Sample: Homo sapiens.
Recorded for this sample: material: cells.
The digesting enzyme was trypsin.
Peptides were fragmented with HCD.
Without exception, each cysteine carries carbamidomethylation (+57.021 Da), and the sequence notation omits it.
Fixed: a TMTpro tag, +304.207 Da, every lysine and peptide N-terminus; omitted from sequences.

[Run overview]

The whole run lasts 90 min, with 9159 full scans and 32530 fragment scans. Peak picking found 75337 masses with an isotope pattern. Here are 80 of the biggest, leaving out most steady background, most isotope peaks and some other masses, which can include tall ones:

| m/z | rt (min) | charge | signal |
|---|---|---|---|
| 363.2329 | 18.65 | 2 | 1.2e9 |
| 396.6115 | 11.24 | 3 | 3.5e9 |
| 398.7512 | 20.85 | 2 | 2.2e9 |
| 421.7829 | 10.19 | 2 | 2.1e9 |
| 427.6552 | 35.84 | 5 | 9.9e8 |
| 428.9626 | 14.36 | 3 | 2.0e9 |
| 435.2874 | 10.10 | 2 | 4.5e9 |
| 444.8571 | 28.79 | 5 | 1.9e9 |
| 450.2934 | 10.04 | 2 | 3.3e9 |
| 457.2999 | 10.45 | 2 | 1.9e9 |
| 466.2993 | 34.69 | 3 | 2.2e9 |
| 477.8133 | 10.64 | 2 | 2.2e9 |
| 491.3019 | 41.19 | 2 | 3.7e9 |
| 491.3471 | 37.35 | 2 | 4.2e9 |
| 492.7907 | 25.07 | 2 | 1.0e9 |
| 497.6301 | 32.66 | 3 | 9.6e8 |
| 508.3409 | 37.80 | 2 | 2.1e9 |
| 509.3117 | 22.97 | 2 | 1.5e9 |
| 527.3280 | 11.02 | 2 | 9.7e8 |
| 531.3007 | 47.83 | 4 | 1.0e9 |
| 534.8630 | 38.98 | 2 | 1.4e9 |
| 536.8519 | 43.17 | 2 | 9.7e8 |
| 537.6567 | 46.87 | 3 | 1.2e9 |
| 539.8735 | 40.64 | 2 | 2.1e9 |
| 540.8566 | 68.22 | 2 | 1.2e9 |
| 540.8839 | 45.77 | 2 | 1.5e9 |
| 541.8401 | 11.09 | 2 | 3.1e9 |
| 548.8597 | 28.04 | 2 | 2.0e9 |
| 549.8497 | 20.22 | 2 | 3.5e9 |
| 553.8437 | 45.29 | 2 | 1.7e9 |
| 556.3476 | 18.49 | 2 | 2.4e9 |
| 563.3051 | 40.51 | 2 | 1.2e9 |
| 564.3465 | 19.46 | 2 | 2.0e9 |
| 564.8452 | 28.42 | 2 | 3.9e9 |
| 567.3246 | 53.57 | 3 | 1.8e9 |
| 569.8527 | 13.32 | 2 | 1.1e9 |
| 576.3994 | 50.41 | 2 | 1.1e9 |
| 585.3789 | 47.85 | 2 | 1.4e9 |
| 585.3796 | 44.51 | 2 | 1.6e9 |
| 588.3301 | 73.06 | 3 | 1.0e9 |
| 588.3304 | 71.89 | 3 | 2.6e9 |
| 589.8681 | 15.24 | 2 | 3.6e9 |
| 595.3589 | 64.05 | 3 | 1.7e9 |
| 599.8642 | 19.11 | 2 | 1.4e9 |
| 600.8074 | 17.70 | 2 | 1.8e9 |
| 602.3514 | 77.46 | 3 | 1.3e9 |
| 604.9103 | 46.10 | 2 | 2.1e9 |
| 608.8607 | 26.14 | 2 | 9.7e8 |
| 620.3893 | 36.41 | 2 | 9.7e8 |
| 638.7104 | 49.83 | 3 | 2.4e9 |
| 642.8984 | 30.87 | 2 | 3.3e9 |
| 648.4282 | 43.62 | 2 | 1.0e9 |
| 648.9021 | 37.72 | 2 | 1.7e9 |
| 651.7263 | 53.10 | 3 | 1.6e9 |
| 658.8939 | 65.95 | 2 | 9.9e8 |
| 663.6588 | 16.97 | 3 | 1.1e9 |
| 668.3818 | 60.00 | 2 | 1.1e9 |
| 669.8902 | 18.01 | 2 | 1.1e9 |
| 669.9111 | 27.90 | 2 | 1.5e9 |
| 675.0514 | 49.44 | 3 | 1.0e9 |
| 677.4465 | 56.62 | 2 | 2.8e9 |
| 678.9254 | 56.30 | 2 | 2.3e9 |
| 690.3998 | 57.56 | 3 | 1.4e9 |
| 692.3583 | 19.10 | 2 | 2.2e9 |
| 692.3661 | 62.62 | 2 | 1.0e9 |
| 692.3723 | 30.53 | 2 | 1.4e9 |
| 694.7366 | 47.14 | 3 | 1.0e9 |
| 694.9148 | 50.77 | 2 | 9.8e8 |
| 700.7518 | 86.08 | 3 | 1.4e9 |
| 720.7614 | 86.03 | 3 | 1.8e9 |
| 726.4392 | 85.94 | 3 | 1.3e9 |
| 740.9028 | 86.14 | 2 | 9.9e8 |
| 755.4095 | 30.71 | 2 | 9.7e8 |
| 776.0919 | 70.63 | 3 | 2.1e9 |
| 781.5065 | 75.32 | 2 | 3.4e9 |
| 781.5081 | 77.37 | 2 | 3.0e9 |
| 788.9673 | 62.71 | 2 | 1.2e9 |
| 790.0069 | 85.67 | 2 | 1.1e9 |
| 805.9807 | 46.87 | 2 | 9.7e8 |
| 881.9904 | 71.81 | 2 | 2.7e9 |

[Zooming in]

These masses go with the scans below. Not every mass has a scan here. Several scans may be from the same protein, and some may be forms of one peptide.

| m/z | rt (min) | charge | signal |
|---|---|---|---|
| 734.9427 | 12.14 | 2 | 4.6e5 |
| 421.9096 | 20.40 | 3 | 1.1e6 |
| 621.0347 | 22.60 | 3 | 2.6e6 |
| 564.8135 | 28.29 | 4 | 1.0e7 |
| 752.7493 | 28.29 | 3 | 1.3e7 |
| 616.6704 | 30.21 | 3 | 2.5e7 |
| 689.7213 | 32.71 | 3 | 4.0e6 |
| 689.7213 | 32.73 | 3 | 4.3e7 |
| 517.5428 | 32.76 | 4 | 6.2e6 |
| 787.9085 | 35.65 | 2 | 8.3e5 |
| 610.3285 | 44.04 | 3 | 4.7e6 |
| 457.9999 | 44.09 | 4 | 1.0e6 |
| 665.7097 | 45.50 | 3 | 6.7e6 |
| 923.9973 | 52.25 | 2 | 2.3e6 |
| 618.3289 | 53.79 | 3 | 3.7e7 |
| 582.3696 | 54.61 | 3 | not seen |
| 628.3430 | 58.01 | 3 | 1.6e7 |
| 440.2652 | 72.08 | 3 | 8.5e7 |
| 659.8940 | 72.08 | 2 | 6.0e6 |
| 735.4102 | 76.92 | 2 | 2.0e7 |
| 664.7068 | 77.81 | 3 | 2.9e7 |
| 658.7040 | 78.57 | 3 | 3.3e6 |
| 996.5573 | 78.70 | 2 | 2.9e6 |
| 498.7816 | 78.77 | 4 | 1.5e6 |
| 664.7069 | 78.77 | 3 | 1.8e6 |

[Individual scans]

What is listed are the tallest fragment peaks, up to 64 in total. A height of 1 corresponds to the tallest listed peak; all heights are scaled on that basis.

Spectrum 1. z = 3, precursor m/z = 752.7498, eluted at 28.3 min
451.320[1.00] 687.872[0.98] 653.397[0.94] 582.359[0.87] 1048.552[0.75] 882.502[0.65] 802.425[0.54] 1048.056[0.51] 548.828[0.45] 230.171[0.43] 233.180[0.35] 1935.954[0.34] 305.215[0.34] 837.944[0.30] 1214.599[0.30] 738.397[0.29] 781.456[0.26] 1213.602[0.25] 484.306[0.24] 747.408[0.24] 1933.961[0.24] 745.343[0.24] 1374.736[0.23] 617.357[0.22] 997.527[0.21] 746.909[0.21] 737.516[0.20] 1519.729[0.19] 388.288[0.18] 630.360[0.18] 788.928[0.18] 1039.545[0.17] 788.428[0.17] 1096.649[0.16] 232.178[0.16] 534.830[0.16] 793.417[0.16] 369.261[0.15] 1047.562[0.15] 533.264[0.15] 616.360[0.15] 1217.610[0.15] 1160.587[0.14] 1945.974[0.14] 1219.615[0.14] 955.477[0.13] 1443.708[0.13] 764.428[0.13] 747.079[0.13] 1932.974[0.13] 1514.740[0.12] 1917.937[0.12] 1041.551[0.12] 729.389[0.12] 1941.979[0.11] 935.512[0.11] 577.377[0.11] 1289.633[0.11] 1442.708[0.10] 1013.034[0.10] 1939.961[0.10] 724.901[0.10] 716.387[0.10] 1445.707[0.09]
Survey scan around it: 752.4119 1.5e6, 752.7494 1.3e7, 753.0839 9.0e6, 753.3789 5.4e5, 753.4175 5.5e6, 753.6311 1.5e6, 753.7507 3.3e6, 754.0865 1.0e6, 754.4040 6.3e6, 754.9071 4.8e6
Leading candidate: KTEEYDTQAMK - 99%
Source protein: Lipid scramblase CLPTM1L (CLPTM1L, Q96KA5)
Annotation: 305.215 (cleaved tag), 369.261 (b(1)^2+), 451.320 (y(1)), 484.306 (b(3)^2+), 548.828 (b(4)^2+), 582.359 (y(2)), 630.360 (b(5)^2+), 653.397 (y(3)), 687.872 (b(6)^2+), 729.389 (b(7)-18^2+), 737.516 (b(1)), 738.397 (b(7)^2+), 747.079 (precursor-17^3+), 747.408 (precursor-17^3+ M+1), 764.428 (y(4)-17), 781.456 (y(4)), 793.417 (b(8)-18^2+), 802.425 (b(8)^2+), 837.944 (b(9)^2+), 882.502 (y(5)), 997.527 (y(6)), 1096.649 (b(4)), 1160.587 (y(7)), 1289.633 (y(8)), 1374.736 (b(6)), 1519.729 (y(10))

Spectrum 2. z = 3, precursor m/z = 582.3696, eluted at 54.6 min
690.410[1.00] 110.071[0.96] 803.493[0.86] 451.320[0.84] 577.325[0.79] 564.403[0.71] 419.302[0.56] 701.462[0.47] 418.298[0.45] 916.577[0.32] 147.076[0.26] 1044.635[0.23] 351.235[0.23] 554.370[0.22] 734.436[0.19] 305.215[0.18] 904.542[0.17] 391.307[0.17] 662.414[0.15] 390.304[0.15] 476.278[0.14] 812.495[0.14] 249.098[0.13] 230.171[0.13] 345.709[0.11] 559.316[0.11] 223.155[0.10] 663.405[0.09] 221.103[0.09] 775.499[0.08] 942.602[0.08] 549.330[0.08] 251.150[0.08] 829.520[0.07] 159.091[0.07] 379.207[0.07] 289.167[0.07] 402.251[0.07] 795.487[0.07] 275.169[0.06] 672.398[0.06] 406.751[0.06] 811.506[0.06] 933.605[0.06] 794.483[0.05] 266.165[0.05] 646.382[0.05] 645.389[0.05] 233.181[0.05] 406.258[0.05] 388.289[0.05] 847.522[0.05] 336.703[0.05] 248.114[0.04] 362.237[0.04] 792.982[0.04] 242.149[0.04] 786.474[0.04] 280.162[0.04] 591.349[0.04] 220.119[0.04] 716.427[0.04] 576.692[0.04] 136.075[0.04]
Leading candidate: GNTLLLQHLK - 99%
Source protein: Ubiquitin-conjugating enzyme E2 Q1 (UBE2Q1, Q7Z7E8)
Annotation: 110.071 (H immonium), 223.155 (internal HL-28), 242.149 (internal LQ), 251.150 (internal HL), 305.215 (cleaved tag), 351.235 (y(3)^2+), 362.237 (b(1)), 379.207 (internal LQH), 406.751 (y(4)-17^2+), 451.320 (y(1)), 476.278 (b(2)), 549.330 (a(3)), 559.316 (b(3)-18), 564.403 (y(2)), 576.692 (precursor-17^3+), 577.325 (b(3)), 591.349 (b(8)^2+), 662.414 (a(4)), 672.398 (b(4)-18), 690.410 (b(4)), 701.462 (y(3)), 775.499 (a(5)), 786.474 (b(5)-17), 803.493 (b(5)), 811.506 (y(4)-18), 812.495 (y(4)-17), 829.520 (y(4)), 916.577 (b(6)), 942.602 (y(5)), 1044.635 (b(7))

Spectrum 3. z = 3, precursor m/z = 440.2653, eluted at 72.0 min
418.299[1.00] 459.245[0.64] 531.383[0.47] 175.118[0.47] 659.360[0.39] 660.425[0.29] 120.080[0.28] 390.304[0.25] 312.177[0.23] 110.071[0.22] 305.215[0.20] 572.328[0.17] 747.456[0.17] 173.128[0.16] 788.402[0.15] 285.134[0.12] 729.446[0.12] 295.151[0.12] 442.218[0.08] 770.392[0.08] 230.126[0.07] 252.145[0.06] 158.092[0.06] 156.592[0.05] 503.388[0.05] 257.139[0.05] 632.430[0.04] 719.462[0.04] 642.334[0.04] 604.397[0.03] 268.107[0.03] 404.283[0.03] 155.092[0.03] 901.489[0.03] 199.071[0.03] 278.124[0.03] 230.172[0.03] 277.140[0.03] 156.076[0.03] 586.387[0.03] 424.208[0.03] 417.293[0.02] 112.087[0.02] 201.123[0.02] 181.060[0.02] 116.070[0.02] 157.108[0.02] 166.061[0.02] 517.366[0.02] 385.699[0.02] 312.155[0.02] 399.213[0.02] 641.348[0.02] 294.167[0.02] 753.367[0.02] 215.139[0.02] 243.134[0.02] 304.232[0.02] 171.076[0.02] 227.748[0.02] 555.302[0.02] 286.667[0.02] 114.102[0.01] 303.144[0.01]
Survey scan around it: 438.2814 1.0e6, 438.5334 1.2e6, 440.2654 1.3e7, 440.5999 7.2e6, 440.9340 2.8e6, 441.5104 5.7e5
Leading candidate: LLESIFHR - 99%
Source protein: Ubiquitin-conjugating enzyme E2 Q1 (UBE2Q1, Q7Z7E8)
Annotation: 110.071 (H immonium), 112.087 (R-17 immonium), 120.080 (F immonium), 156.592 (y(2)^2+), 157.108 (y(1)-18), 158.092 (y(1)-17), 173.128 (internal SI-28), 175.118 (y(1)), 201.123 (internal SI), 215.139 (internal LE-28), 230.126 (y(3)^2+), 243.134 (internal LE), 257.139 (internal FH-28), 285.134 (internal FH), 286.667 (y(4)^2+), 294.167 (y(2)-18), 295.151 (y(2)-17), 305.215 (cleaved tag), 312.177 (y(2)), 385.699 (y(6)-18^2+), 390.304 (a(1)), 418.299 (b(1)), 442.218 (y(3)-17), 459.245 (y(3)), 503.388 (a(2)), 531.383 (b(2)), 555.302 (y(4)-17), 572.328 (y(4)), 632.430 (a(3)), 641.348 (y(5)-18), 642.334 (y(5)-17), 659.360 (y(5)), 660.425 (b(3)), 719.462 (a(4)), 729.446 (b(4)-18), 747.456 (b(4)), 770.392 (y(6)-18), 788.402 (y(6)), 901.489 (y(7))

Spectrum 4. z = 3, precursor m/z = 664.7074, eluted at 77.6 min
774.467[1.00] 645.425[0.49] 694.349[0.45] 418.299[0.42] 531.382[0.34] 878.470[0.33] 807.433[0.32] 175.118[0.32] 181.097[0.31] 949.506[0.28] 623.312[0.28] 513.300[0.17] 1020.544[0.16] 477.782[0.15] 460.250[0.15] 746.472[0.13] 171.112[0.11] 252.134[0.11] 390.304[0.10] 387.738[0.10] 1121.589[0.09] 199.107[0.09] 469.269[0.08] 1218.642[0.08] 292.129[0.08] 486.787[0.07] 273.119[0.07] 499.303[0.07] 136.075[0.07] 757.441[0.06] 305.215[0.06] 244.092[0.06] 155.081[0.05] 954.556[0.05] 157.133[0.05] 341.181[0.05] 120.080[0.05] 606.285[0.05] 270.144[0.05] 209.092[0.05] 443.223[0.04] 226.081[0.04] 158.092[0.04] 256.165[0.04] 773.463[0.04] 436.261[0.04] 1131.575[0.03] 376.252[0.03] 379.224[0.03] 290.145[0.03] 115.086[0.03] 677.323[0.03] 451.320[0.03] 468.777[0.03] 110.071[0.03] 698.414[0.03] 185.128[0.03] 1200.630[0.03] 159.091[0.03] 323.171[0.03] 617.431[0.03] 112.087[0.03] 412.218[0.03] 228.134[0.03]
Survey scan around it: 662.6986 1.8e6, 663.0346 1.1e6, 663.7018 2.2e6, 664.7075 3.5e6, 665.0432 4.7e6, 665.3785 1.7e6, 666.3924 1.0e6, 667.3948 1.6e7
Leading candidate: IINEPTAAAIAYGLDR - 99%
Source protein: Heat shock 70 kDa protein 1A (HSPA1A, P0DMV8) (or a close relative)
Annotation: 112.087 (R-17 immonium), 136.075 (Y immonium), 157.133 (internal AI-28), 158.092 (y(1)-17), 171.112 (internal GL), 175.118 (y(1)), 181.097 (internal PT-18), 185.128 (internal AI), 199.107 (internal PT), 226.081 (internal NE-18), 228.134 (internal IN), 244.092 (internal NE), 252.134 (internal PTA-18), 256.165 (internal AAI), 270.144 (internal PTA), 273.119 (y(2)-17), 290.145 (y(2)), 292.129 (internal AYG), 305.215 (cleaved tag), 341.181 (internal PTAA), 390.304 (a(1)), 412.218 (internal PTAAA), 418.299 (b(1)), 443.223 (y(4)-17), 460.250 (y(4)), 531.382 (b(2)), 606.285 (y(5)-17), 617.431 (a(3)), 623.312 (y(5)), 645.425 (b(3)), 677.323 (y(6)-17), 694.349 (y(6)), 746.472 (a(4)), 757.441 (b(4)-17), 774.467 (b(4)), 807.433 (y(7)), 878.470 (y(8)), 949.506 (y(9)), 954.556 (b(6)-18), 1020.544 (y(10)), 1121.589 (y(11)), 1200.630 (y(12)-18), 1218.642 (y(12))

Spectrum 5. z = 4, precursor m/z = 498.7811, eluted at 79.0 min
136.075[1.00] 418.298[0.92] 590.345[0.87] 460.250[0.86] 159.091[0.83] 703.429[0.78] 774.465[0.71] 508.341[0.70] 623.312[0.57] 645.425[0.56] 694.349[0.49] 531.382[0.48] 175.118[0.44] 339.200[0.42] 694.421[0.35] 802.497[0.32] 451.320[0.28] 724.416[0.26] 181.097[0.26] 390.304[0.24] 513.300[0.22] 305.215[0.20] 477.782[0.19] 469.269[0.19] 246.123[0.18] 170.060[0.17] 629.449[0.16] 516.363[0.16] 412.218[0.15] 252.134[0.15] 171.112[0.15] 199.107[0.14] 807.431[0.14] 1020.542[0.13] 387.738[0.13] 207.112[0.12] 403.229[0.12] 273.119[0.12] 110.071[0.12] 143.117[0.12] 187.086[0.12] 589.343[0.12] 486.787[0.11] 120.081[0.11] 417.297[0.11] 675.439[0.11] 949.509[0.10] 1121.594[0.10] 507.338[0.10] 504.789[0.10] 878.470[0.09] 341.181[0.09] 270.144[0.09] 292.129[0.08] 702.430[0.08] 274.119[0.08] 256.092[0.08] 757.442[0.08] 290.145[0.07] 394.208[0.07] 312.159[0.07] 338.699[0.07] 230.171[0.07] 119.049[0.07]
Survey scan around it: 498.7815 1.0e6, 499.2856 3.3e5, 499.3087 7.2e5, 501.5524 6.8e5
Same neutral mass as scan 4, at another charge. Recurring here: scan 4's y(4), y(5), y(6), y(7), y(8), y(9), y(10) and y(11).
Leading candidate: IINEPTAAAIAYGLDR - 99%
Source protein: Heat shock 70 kDa protein 1A (HSPA1A, P0DMV8) (or a close relative)
Annotation: 136.075 (Y immonium), 143.117 (internal GL-28), 171.112 (internal GL), 175.118 (y(1)), 181.097 (internal PT-18), 199.107 (internal PT), 252.134 (internal PTA-18), 270.144 (internal PTA), 273.119 (y(2)-17), 290.145 (y(2)), 292.129 (internal AYG), 305.215 (cleaved tag), 312.159 (y(5)^2+), 341.181 (internal PTAA), 390.304 (a(1)), 403.229 (y(3)), 412.218 (internal PTAAA), 418.298 (b(1)), 460.250 (y(4)), 531.382 (b(2)), 623.312 (y(5)), 645.425 (b(3)), 694.349 (y(6)), 757.442 (b(4)-17), 774.465 (b(4)), 807.431 (y(7)), 878.470 (y(8)), 949.509 (y(9)), 1020.542 (y(10)), 1121.594 (y(11))

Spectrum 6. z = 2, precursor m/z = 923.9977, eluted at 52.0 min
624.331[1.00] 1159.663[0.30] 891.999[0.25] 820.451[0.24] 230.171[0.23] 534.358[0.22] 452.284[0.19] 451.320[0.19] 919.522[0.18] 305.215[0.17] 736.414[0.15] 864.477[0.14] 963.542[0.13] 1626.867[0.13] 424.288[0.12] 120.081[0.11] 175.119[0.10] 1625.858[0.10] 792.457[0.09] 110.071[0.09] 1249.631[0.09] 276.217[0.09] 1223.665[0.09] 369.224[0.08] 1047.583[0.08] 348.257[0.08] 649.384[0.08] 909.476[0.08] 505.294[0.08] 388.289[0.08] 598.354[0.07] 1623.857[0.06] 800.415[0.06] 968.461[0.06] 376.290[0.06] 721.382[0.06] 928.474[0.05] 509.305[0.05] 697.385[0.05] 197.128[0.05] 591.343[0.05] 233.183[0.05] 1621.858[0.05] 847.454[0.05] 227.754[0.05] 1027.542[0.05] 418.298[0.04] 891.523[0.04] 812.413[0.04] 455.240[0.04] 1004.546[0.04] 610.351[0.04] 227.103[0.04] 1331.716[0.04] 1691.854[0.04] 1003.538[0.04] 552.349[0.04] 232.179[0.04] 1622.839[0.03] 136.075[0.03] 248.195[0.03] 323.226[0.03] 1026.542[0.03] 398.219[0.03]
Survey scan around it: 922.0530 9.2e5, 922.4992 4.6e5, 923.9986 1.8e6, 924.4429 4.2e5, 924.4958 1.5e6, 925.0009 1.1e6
Leading candidate: FGDPVVQSDM[Oxidation]K - 99%
Source protein: Heat shock 70 kDa protein 1A (HSPA1A, P0DMV8)
Annotation: 120.081 (F immonium), 197.128 (internal PV), 305.215 (cleaved tag), 424.288 (a(1)), 451.320 (y(1)), 452.284 (b(1)), 509.305 (b(2)), 534.358 (y(2)-64), 598.354 (y(2)), 624.331 (b(3)), 649.384 (y(3)-64), 721.382 (b(4)), 736.414 (y(4)-64), 792.457 (a(5)), 800.415 (y(4)), 820.451 (b(5)), 864.477 (y(5)-64), 891.523 (a(6)), 891.999 (precursor-64^2+), 919.522 (b(6)), 928.474 (y(5)), 963.542 (y(6)-64), 1027.542 (y(6)), 1047.583 (b(7)), 1159.663 (y(8)-64), 1223.665 (y(8)), 1249.631 (b(9)), 1331.716 (y(10)-64)

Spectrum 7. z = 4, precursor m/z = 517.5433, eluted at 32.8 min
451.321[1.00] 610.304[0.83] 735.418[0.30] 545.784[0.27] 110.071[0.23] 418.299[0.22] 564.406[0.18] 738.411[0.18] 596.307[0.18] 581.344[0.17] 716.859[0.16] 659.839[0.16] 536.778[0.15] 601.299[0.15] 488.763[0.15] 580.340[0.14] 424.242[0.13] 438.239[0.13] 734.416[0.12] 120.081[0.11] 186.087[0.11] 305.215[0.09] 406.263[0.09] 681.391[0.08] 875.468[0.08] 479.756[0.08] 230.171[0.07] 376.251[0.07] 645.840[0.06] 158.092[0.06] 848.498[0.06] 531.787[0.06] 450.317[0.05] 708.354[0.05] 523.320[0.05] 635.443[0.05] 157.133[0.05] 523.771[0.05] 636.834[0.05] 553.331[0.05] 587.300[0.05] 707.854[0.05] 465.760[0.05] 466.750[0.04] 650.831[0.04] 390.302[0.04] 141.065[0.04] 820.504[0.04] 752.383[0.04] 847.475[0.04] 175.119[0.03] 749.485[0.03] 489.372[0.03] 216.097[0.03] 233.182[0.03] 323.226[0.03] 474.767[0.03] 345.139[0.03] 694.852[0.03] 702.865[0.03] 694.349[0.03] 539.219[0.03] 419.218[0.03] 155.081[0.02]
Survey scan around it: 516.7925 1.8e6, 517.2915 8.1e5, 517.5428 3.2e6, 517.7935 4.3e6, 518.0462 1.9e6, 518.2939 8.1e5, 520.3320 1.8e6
Leading candidate: TFQGHTNEVNAIK - 99%
Source protein: F-box-like/WD repeat-containing protein TBL1Y (TBL1Y, Q9BQ87) (or a close relative)
Annotation: 110.071 (H immonium), 120.081 (F immonium), 158.092 (internal QG-28), 186.087 (internal QG), 216.097 (internal TN), 305.215 (cleaved tag), 345.139 (internal TNE), 406.263 (b(1)), 438.239 (b(5)^2+), 451.321 (y(1)), 479.756 (b(6)-18^2+), 488.763 (b(6)^2+), 536.778 (b(7)-18^2+), 545.784 (b(7)^2+), 553.331 (b(2)), 564.406 (y(2)), 601.299 (b(8)-18^2+), 610.304 (b(8)^2+), 635.443 (y(3)), 650.831 (b(9)-18^2+), 659.839 (b(9)^2+), 681.391 (b(3)), 707.854 (b(10)-18^2+), 708.354 (b(10)-17^2+), 716.859 (b(10)^2+), 738.411 (b(4)), 749.485 (y(4)), 752.383 (b(11)^2+), 847.475 (a(5)), 875.468 (b(5))

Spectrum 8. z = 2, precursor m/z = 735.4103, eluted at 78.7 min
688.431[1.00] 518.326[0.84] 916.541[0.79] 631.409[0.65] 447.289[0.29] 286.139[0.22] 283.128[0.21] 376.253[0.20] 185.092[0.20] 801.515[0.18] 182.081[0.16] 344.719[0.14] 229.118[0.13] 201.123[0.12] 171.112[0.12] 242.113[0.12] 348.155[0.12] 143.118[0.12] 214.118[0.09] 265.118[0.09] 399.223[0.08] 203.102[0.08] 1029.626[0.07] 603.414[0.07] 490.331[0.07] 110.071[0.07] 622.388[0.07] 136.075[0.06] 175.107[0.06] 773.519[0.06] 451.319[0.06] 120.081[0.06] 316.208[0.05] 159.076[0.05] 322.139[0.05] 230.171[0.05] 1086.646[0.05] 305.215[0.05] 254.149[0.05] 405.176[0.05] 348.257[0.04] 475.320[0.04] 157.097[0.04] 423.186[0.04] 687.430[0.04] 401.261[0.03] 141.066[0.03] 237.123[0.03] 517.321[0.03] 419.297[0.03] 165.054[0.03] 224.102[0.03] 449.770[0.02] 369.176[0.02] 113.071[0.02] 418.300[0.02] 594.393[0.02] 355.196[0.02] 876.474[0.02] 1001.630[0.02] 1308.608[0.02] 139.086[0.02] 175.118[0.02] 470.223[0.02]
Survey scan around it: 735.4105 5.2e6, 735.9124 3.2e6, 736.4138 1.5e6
Leading candidate: AAAIGIDLGTTY - 99%
Source protein: Heat shock 70 kDa protein 1A (HSPA1A, P0DMV8)
Annotation: 136.075 (Y immonium), 141.066 (internal GT-18), 143.118 (internal IG-28), 159.076 (internal GT), 171.112 (internal IG), 175.107 (internal TT-28), 182.081 (y(1)), 185.092 (internal TT-18), 201.123 (internal ID-28), 203.102 (internal TT), 229.118 (internal ID), 265.118 (y(2)-18), 283.128 (y(2)), 286.139 (internal GID), 305.215 (cleaved tag), 348.257 (a(1)), 376.253 (b(1)), 399.223 (internal IGID), 419.297 (a(2)), 423.186 (y(4)-18), 447.289 (b(2)), 490.331 (a(3)), 518.326 (b(3)), 603.414 (a(4)), 631.409 (b(4)), 688.431 (b(5)), 773.519 (a(6)), 801.515 (b(6)), 916.541 (b(7)), 1001.630 (a(8)), 1029.626 (b(8)), 1086.646 (b(9))

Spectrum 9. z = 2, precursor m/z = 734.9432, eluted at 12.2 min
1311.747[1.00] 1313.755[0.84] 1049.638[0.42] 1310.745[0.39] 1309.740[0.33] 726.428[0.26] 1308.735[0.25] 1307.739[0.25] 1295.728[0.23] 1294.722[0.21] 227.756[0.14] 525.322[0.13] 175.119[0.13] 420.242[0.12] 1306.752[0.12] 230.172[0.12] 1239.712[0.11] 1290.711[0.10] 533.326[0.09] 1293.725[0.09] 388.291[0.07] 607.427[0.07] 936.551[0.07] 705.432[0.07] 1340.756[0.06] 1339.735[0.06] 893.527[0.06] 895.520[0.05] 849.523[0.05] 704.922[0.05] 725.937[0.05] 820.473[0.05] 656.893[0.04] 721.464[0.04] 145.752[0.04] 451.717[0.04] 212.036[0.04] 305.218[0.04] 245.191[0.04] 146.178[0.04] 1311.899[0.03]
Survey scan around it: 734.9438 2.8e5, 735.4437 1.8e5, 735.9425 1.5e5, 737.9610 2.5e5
Leading candidate: DISQNKR - 99%
Source protein: Heat shock 70 kDa protein 1A (HSPA1A, P0DMV8) (or a close relative)
Annotation: 175.119 (y(1)), 420.242 (b(1)), 525.322 (y(6)^2+), 533.326 (b(2)), 607.427 (y(2)), 721.464 (y(3)), 725.937 (precursor-18^2+), 726.428 (precursor-17^2+), 849.523 (y(4)), 936.551 (y(5)), 1049.638 (y(6))

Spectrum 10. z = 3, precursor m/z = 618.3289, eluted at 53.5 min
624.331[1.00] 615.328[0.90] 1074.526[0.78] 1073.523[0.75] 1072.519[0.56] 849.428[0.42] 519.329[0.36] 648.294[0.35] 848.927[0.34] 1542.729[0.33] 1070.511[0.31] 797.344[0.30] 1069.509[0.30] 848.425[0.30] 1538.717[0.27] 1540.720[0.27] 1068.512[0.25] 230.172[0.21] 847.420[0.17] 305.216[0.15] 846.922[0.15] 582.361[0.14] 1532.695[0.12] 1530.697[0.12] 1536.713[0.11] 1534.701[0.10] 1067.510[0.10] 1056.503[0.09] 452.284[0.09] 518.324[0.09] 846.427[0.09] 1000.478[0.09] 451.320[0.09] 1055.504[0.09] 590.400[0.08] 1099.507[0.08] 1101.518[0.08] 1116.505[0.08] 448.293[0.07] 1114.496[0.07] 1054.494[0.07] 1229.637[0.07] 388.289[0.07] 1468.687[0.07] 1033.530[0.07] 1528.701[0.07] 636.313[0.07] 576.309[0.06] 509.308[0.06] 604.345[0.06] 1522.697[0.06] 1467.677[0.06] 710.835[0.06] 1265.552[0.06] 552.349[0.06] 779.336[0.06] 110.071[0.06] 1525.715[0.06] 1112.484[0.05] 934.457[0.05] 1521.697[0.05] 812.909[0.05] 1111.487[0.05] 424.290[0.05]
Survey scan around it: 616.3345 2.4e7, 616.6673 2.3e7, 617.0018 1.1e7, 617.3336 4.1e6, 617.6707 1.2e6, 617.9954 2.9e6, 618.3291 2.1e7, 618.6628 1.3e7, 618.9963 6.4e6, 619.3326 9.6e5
Against scan 6, the neutral mass is about 5.98 Da heavier. The peaks in common include that scan's b(1), b(2), b(3) and y(1). Moved by the same mass: scan 6's y(5) to 934.457, y(6) to 1033.530, y(8) to 1229.637.
Leading candidate: FGDPVVQSDMK plus a sodium ion in place of a proton (+21.982 Da), site not determined - 90%
Source protein: Heat shock 70 kDa protein 1A (HSPA1A, P0DMV8)
Annotation: 305.216 (cleaved tag), 424.290 (a(1)), 451.320 (y(1)), 452.284 (b(1)), 509.308 (b(2)), 582.361 (y(2)), 615.328 (y(8)^2+), 624.331 (b(3)), 648.294 (internal PVVQSD[Cation:Na]), 934.457 (y(5)), 1033.530 (y(6)), 1229.637 (y(8))

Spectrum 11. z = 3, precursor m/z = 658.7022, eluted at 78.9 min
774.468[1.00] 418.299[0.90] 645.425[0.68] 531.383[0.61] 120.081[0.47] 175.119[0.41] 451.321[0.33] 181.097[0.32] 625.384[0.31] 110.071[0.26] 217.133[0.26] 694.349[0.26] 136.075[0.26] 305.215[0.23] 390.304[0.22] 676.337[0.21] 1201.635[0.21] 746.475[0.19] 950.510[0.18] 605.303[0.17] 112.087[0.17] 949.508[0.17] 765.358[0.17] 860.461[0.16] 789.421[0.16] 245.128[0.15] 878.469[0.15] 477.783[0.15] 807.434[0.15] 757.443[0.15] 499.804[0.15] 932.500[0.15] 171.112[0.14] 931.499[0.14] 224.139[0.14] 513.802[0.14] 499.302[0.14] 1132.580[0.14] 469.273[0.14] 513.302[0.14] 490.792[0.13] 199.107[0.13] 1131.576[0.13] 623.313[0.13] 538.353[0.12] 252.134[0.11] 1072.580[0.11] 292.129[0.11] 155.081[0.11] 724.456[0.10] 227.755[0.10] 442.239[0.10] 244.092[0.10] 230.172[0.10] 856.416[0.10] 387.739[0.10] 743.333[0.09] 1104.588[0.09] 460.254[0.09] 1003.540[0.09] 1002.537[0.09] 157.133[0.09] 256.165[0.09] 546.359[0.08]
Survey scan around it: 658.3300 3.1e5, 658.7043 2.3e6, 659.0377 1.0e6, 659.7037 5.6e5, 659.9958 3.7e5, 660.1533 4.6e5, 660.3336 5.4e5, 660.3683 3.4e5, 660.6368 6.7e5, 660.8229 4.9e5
Leading candidate: no peptide assigned

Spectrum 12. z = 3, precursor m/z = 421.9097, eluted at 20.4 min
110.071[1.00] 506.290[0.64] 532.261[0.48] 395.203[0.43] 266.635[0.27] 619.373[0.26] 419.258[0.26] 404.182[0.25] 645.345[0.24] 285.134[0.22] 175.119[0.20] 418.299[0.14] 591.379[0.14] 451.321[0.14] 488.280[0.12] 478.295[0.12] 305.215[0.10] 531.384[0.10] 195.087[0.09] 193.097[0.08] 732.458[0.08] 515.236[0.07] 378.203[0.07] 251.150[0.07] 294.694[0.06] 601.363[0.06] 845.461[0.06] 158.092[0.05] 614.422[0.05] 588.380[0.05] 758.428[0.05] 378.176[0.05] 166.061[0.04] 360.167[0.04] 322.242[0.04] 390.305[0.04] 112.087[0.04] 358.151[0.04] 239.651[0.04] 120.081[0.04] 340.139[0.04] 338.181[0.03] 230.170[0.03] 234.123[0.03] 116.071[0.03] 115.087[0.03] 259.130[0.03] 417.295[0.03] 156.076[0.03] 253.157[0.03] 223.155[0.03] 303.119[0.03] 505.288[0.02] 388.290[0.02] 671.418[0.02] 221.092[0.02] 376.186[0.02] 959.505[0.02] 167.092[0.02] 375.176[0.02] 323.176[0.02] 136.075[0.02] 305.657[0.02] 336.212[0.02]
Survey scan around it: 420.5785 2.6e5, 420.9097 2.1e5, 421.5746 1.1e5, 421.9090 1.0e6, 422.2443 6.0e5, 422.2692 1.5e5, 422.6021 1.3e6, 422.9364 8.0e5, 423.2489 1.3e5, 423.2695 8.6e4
Leading candidate: NSLLHGYR - 99%
Source protein: TBC1 domain family member 17 (TBC1D17, Q9HA65)
Annotation: 110.071 (H immonium), 112.087 (R-17 immonium), 136.075 (Y immonium), 158.092 (y(1)-17), 167.092 (internal HG-28), 175.119 (y(1)), 193.097 (internal GY-28), 195.087 (internal HG), 221.092 (internal GY), 223.155 (internal LH-28), 251.150 (internal LH), 266.635 (y(4)^2+), 305.215 (cleaved tag), 323.176 (y(5)^2+), 338.181 (y(2)), 358.151 (internal HGY), 378.176 (y(3)-17), 395.203 (y(3)), 419.258 (b(1)), 478.295 (a(2)), 488.280 (b(2)-18), 506.290 (b(2)), 515.236 (y(4)-17), 532.261 (y(4)), 591.379 (a(3)), 601.363 (b(3)-18), 619.373 (b(3)), 645.345 (y(5)), 732.458 (b(4)), 758.428 (y(6)), 845.461 (y(7))

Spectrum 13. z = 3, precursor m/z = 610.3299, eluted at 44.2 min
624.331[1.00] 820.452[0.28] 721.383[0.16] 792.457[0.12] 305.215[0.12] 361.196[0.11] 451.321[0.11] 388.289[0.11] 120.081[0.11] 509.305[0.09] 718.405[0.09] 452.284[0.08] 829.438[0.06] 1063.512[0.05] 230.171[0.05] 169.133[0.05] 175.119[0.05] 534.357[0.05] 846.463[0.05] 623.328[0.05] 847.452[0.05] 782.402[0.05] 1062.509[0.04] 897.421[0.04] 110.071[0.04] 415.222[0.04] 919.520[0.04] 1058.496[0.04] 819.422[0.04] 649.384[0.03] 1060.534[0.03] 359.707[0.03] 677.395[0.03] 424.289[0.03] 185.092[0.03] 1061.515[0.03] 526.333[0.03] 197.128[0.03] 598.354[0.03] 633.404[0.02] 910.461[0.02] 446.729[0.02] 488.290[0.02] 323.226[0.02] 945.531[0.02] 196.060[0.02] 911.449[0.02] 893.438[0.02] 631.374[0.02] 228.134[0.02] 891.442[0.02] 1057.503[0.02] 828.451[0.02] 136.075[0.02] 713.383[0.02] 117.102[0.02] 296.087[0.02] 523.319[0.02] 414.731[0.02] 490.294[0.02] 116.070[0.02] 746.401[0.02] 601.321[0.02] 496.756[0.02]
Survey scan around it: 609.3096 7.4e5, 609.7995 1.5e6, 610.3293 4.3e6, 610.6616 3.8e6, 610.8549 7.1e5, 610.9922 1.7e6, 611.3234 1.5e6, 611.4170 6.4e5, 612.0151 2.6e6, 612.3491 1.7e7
Compared with scan 6, the neutral mass is about 18.01 Da lighter. Shared peaks include scan 6's b(1), b(2), b(3), b(4), b(5), b(6), y(1) and y(2). Moved by the same mass: scan 6's y(4) to 782.402, y(5) to 910.461.
Leading candidate: FGDPVVQS[Dehydrated]DM[Oxidation]K - 85%; none of these - 15%
Source protein: Heat shock 70 kDa protein 1A (HSPA1A, P0DMV8)
Annotation: 120.081 (F immonium), 169.133 (internal PV-28), 197.128 (internal PV), 228.134 (internal VQ), 305.215 (cleaved tag), 424.289 (a(1)), 446.729 (y(5)-18^2+), 451.321 (y(1)), 452.284 (b(1)), 496.756 (y(6)-17^2+), 509.305 (b(2)), 534.357 (y(2)-64), 598.354 (y(2)), 624.331 (b(3)), 649.384 (y(3)-64), 713.383 (y(3)), 718.405 (y(4)-64), 721.383 (b(4)), 782.402 (y(4)), 792.457 (a(5)), 820.452 (b(5)), 846.463 (y(5)-64), 893.438 (y(5)-17), 910.461 (y(5)), 919.520 (b(6)), 945.531 (y(6)-64)

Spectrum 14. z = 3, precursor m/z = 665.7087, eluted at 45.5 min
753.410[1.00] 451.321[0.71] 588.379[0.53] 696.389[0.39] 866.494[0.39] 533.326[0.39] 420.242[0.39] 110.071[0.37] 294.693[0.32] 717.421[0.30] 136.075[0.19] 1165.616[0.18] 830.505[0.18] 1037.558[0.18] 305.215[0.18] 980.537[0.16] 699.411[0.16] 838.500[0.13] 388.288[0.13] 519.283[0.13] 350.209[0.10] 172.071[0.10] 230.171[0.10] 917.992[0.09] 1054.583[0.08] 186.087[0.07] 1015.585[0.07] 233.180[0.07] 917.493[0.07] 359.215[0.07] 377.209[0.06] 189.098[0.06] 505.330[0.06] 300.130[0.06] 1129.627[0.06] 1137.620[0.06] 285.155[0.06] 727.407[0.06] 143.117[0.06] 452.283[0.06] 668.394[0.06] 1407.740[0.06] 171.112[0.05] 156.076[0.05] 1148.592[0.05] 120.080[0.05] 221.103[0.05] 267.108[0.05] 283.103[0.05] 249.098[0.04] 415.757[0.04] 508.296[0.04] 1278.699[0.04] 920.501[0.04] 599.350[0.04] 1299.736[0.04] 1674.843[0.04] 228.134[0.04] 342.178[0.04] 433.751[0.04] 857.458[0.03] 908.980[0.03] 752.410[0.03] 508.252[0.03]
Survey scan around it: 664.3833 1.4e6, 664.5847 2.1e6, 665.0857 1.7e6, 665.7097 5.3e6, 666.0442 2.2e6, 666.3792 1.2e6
Leading candidate: DIYGLNGQIEHK - 99%
Source protein: Lipid droplet-associated hydrolase (LDAH, Q9H6V9)
Annotation: 110.071 (H immonium), 136.075 (Y immonium), 143.117 (internal GL-28), 171.112 (internal GL), 172.071 (internal NG), 186.087 (internal GQ), 228.134 (internal LN), 249.098 (internal EH-18), 267.108 (internal EH), 285.155 (internal GLN), 294.693 (y(2)^2+), 300.130 (internal NGQ), 305.215 (cleaved tag), 342.178 (internal GLNG), 350.209 (y(3)-18^2+), 359.215 (y(3)^2+), 415.757 (y(4)^2+), 420.242 (b(1)), 451.321 (y(1)), 505.330 (a(2)), 508.252 (internal QIEH), 508.296 (y(6)^2+), 533.326 (b(2)), 588.379 (y(2)), 668.394 (a(3)), 696.389 (b(3)), 699.411 (y(3)-18), 717.421 (y(3)), 753.410 (b(4)), 830.505 (y(4)), 838.500 (a(5)), 866.494 (b(5)), 980.537 (b(6)), 1015.585 (y(6)), 1037.558 (b(7)), 1129.627 (y(7)), 1137.620 (a(8)), 1148.592 (b(8)-17), 1165.616 (b(8)), 1278.699 (b(9)), 1299.736 (y(9)), 1407.740 (b(10))

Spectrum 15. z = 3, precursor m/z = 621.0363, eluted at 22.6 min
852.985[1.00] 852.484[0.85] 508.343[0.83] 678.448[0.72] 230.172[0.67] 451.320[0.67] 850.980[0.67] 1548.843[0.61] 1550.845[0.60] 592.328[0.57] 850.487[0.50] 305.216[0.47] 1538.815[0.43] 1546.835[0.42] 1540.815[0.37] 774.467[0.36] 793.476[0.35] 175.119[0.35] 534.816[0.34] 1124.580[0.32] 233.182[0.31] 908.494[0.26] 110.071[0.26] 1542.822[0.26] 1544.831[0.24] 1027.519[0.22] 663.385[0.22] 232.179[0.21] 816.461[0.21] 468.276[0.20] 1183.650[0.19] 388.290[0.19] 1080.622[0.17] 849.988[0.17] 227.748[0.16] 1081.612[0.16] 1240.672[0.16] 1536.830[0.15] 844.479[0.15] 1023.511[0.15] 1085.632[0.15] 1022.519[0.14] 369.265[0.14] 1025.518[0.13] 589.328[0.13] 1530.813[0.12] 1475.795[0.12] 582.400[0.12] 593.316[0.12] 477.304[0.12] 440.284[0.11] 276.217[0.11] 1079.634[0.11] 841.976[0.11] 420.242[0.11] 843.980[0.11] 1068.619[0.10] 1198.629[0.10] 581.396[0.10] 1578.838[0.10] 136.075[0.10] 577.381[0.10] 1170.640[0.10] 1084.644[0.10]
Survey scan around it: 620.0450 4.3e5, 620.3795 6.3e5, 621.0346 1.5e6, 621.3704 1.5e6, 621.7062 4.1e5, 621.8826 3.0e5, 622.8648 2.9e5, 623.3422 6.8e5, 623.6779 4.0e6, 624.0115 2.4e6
Leading candidate: KSEDDGIGK - 90%
Source protein: Ubiquitin-conjugating enzyme E2 Q1 (UBE2Q1, Q7Z7E8)
Annotation: 305.216 (cleaved tag), 369.265 (b(1)^2+), 451.320 (y(1)), 477.304 (b(3)^2+), 508.343 (y(2)), 534.816 (b(4)^2+), 592.328 (b(5)^2+), 678.448 (y(4)), 793.476 (y(5)), 908.494 (y(6)), 1068.619 (b(4)), 1124.580 (y(8)), 1183.650 (b(5)), 1240.672 (b(6))

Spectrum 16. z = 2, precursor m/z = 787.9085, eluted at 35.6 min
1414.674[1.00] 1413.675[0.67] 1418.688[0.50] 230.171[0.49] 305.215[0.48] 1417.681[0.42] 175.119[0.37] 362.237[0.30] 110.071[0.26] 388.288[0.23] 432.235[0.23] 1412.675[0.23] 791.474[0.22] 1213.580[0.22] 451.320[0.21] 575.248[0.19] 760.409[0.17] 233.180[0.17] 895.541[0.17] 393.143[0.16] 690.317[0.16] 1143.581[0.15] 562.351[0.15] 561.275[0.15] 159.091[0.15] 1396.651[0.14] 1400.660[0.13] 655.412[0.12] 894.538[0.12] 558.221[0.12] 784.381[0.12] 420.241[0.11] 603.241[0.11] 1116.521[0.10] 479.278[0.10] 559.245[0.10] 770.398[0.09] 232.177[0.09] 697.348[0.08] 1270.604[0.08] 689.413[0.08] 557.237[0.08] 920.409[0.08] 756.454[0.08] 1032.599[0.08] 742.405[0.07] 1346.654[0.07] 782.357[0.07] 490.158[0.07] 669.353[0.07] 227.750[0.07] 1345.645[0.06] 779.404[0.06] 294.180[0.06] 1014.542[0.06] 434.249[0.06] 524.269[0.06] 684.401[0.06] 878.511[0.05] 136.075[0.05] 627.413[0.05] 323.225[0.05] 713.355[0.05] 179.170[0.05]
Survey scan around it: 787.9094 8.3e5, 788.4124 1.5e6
Leading candidate: GPPVTEEEWAR - 99%
Source protein: TBC1 domain family member 17 (TBC1D17, Q9HA65)
Annotation: 159.091 (W immonium), 175.119 (y(1)), 294.180 (internal PPV), 305.215 (cleaved tag), 362.237 (b(1)), 432.235 (y(3)), 524.269 (internal PPVTE), 561.275 (y(4)), 627.413 (a(4)), 655.412 (b(4)), 690.317 (y(5)), 756.454 (b(5)), 779.404 (precursor-17^2+), 920.409 (y(7)), 1014.542 (b(7)), 1116.521 (y(9)), 1143.581 (b(8)), 1213.580 (y(10))

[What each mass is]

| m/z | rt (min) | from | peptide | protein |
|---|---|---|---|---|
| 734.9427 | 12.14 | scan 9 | DISQNKR | HSPA1A (or a close relative) |
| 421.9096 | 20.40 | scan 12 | NSLLHGYR | TBC1D17 |
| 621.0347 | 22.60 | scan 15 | KSEDDGIGK | UBE2Q1 |
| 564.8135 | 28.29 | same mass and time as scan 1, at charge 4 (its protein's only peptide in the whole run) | KTEEYDTQAMK | CLPTM1L (rests on one peptide) |
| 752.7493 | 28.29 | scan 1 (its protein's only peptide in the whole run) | KTEEYDTQAMK | CLPTM1L (rests on one peptide) |
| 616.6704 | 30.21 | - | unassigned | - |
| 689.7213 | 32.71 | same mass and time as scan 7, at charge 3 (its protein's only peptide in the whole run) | TFQGHTNEVNAIK | TBL1Y (or a close relative) (rests on one peptide) |
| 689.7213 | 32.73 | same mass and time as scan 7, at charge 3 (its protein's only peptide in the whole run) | TFQGHTNEVNAIK | TBL1Y (or a close relative) (rests on one peptide) |
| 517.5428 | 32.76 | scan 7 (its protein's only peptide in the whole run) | TFQGHTNEVNAIK | TBL1Y (or a close relative) (rests on one peptide) |
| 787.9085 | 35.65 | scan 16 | GPPVTEEEWAR | TBC1D17 |
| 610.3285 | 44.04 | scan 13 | FGDPVVQS[Dehydrated]DM[Oxidation]K | HSPA1A |
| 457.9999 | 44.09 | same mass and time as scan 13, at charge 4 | FGDPVVQS[Dehydrated]DM[Oxidation]K | HSPA1A |
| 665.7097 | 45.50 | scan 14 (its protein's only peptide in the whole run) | DIYGLNGQIEHK | LDAH (rests on one peptide) |
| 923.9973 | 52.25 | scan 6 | FGDPVVQSDM[Oxidation]K | HSPA1A |
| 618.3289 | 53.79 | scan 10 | FGDPVVQSDMK with a sodium ion in place of a proton (+21.982 Da) (unlocalised) | HSPA1A |
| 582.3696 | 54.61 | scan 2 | GNTLLLQHLK | UBE2Q1 |
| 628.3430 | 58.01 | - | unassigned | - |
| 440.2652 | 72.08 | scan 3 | LLESIFHR | UBE2Q1 |
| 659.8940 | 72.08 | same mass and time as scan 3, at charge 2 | LLESIFHR | UBE2Q1 |
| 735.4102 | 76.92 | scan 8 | AAAIGIDLGTTY | HSPA1A |
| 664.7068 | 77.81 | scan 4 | IINEPTAAAIAYGLDR | HSPA1A (or a close relative) |
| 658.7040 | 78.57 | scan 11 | unassigned | - |
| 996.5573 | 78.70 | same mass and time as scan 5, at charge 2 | IINEPTAAAIAYGLDR | HSPA1A (or a close relative) |
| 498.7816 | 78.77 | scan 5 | IINEPTAAAIAYGLDR | HSPA1A (or a close relative) |
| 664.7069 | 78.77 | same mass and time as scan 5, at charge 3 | IINEPTAAAIAYGLDR | HSPA1A (or a close relative) |

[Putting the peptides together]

- Scans 2, 3 and 15: 3 peptides of Ubiquitin-conjugating enzyme E2 Q1 (UBE2Q1, Q7Z7E8). These scans cover residues 47-54, 141-150 and 216-224 of its 422 residues.
- Scans 4, 5, 6, 8, 9, 10 and 13: 4 peptides of Heat shock 70 kDa protein 1A (HSPA1A, P0DMV8). These scans cover residues 4-15, 78-88, 172-187 and 252-258 of its 641 residues. 2 of the peptides could also come from a close relative.
- Scans 12 and 16: 2 peptides of TBC1 domain family member 17 (TBC1D17, Q9HA65). These scans cover residues 278-288 and 365-372 of its 648 residues.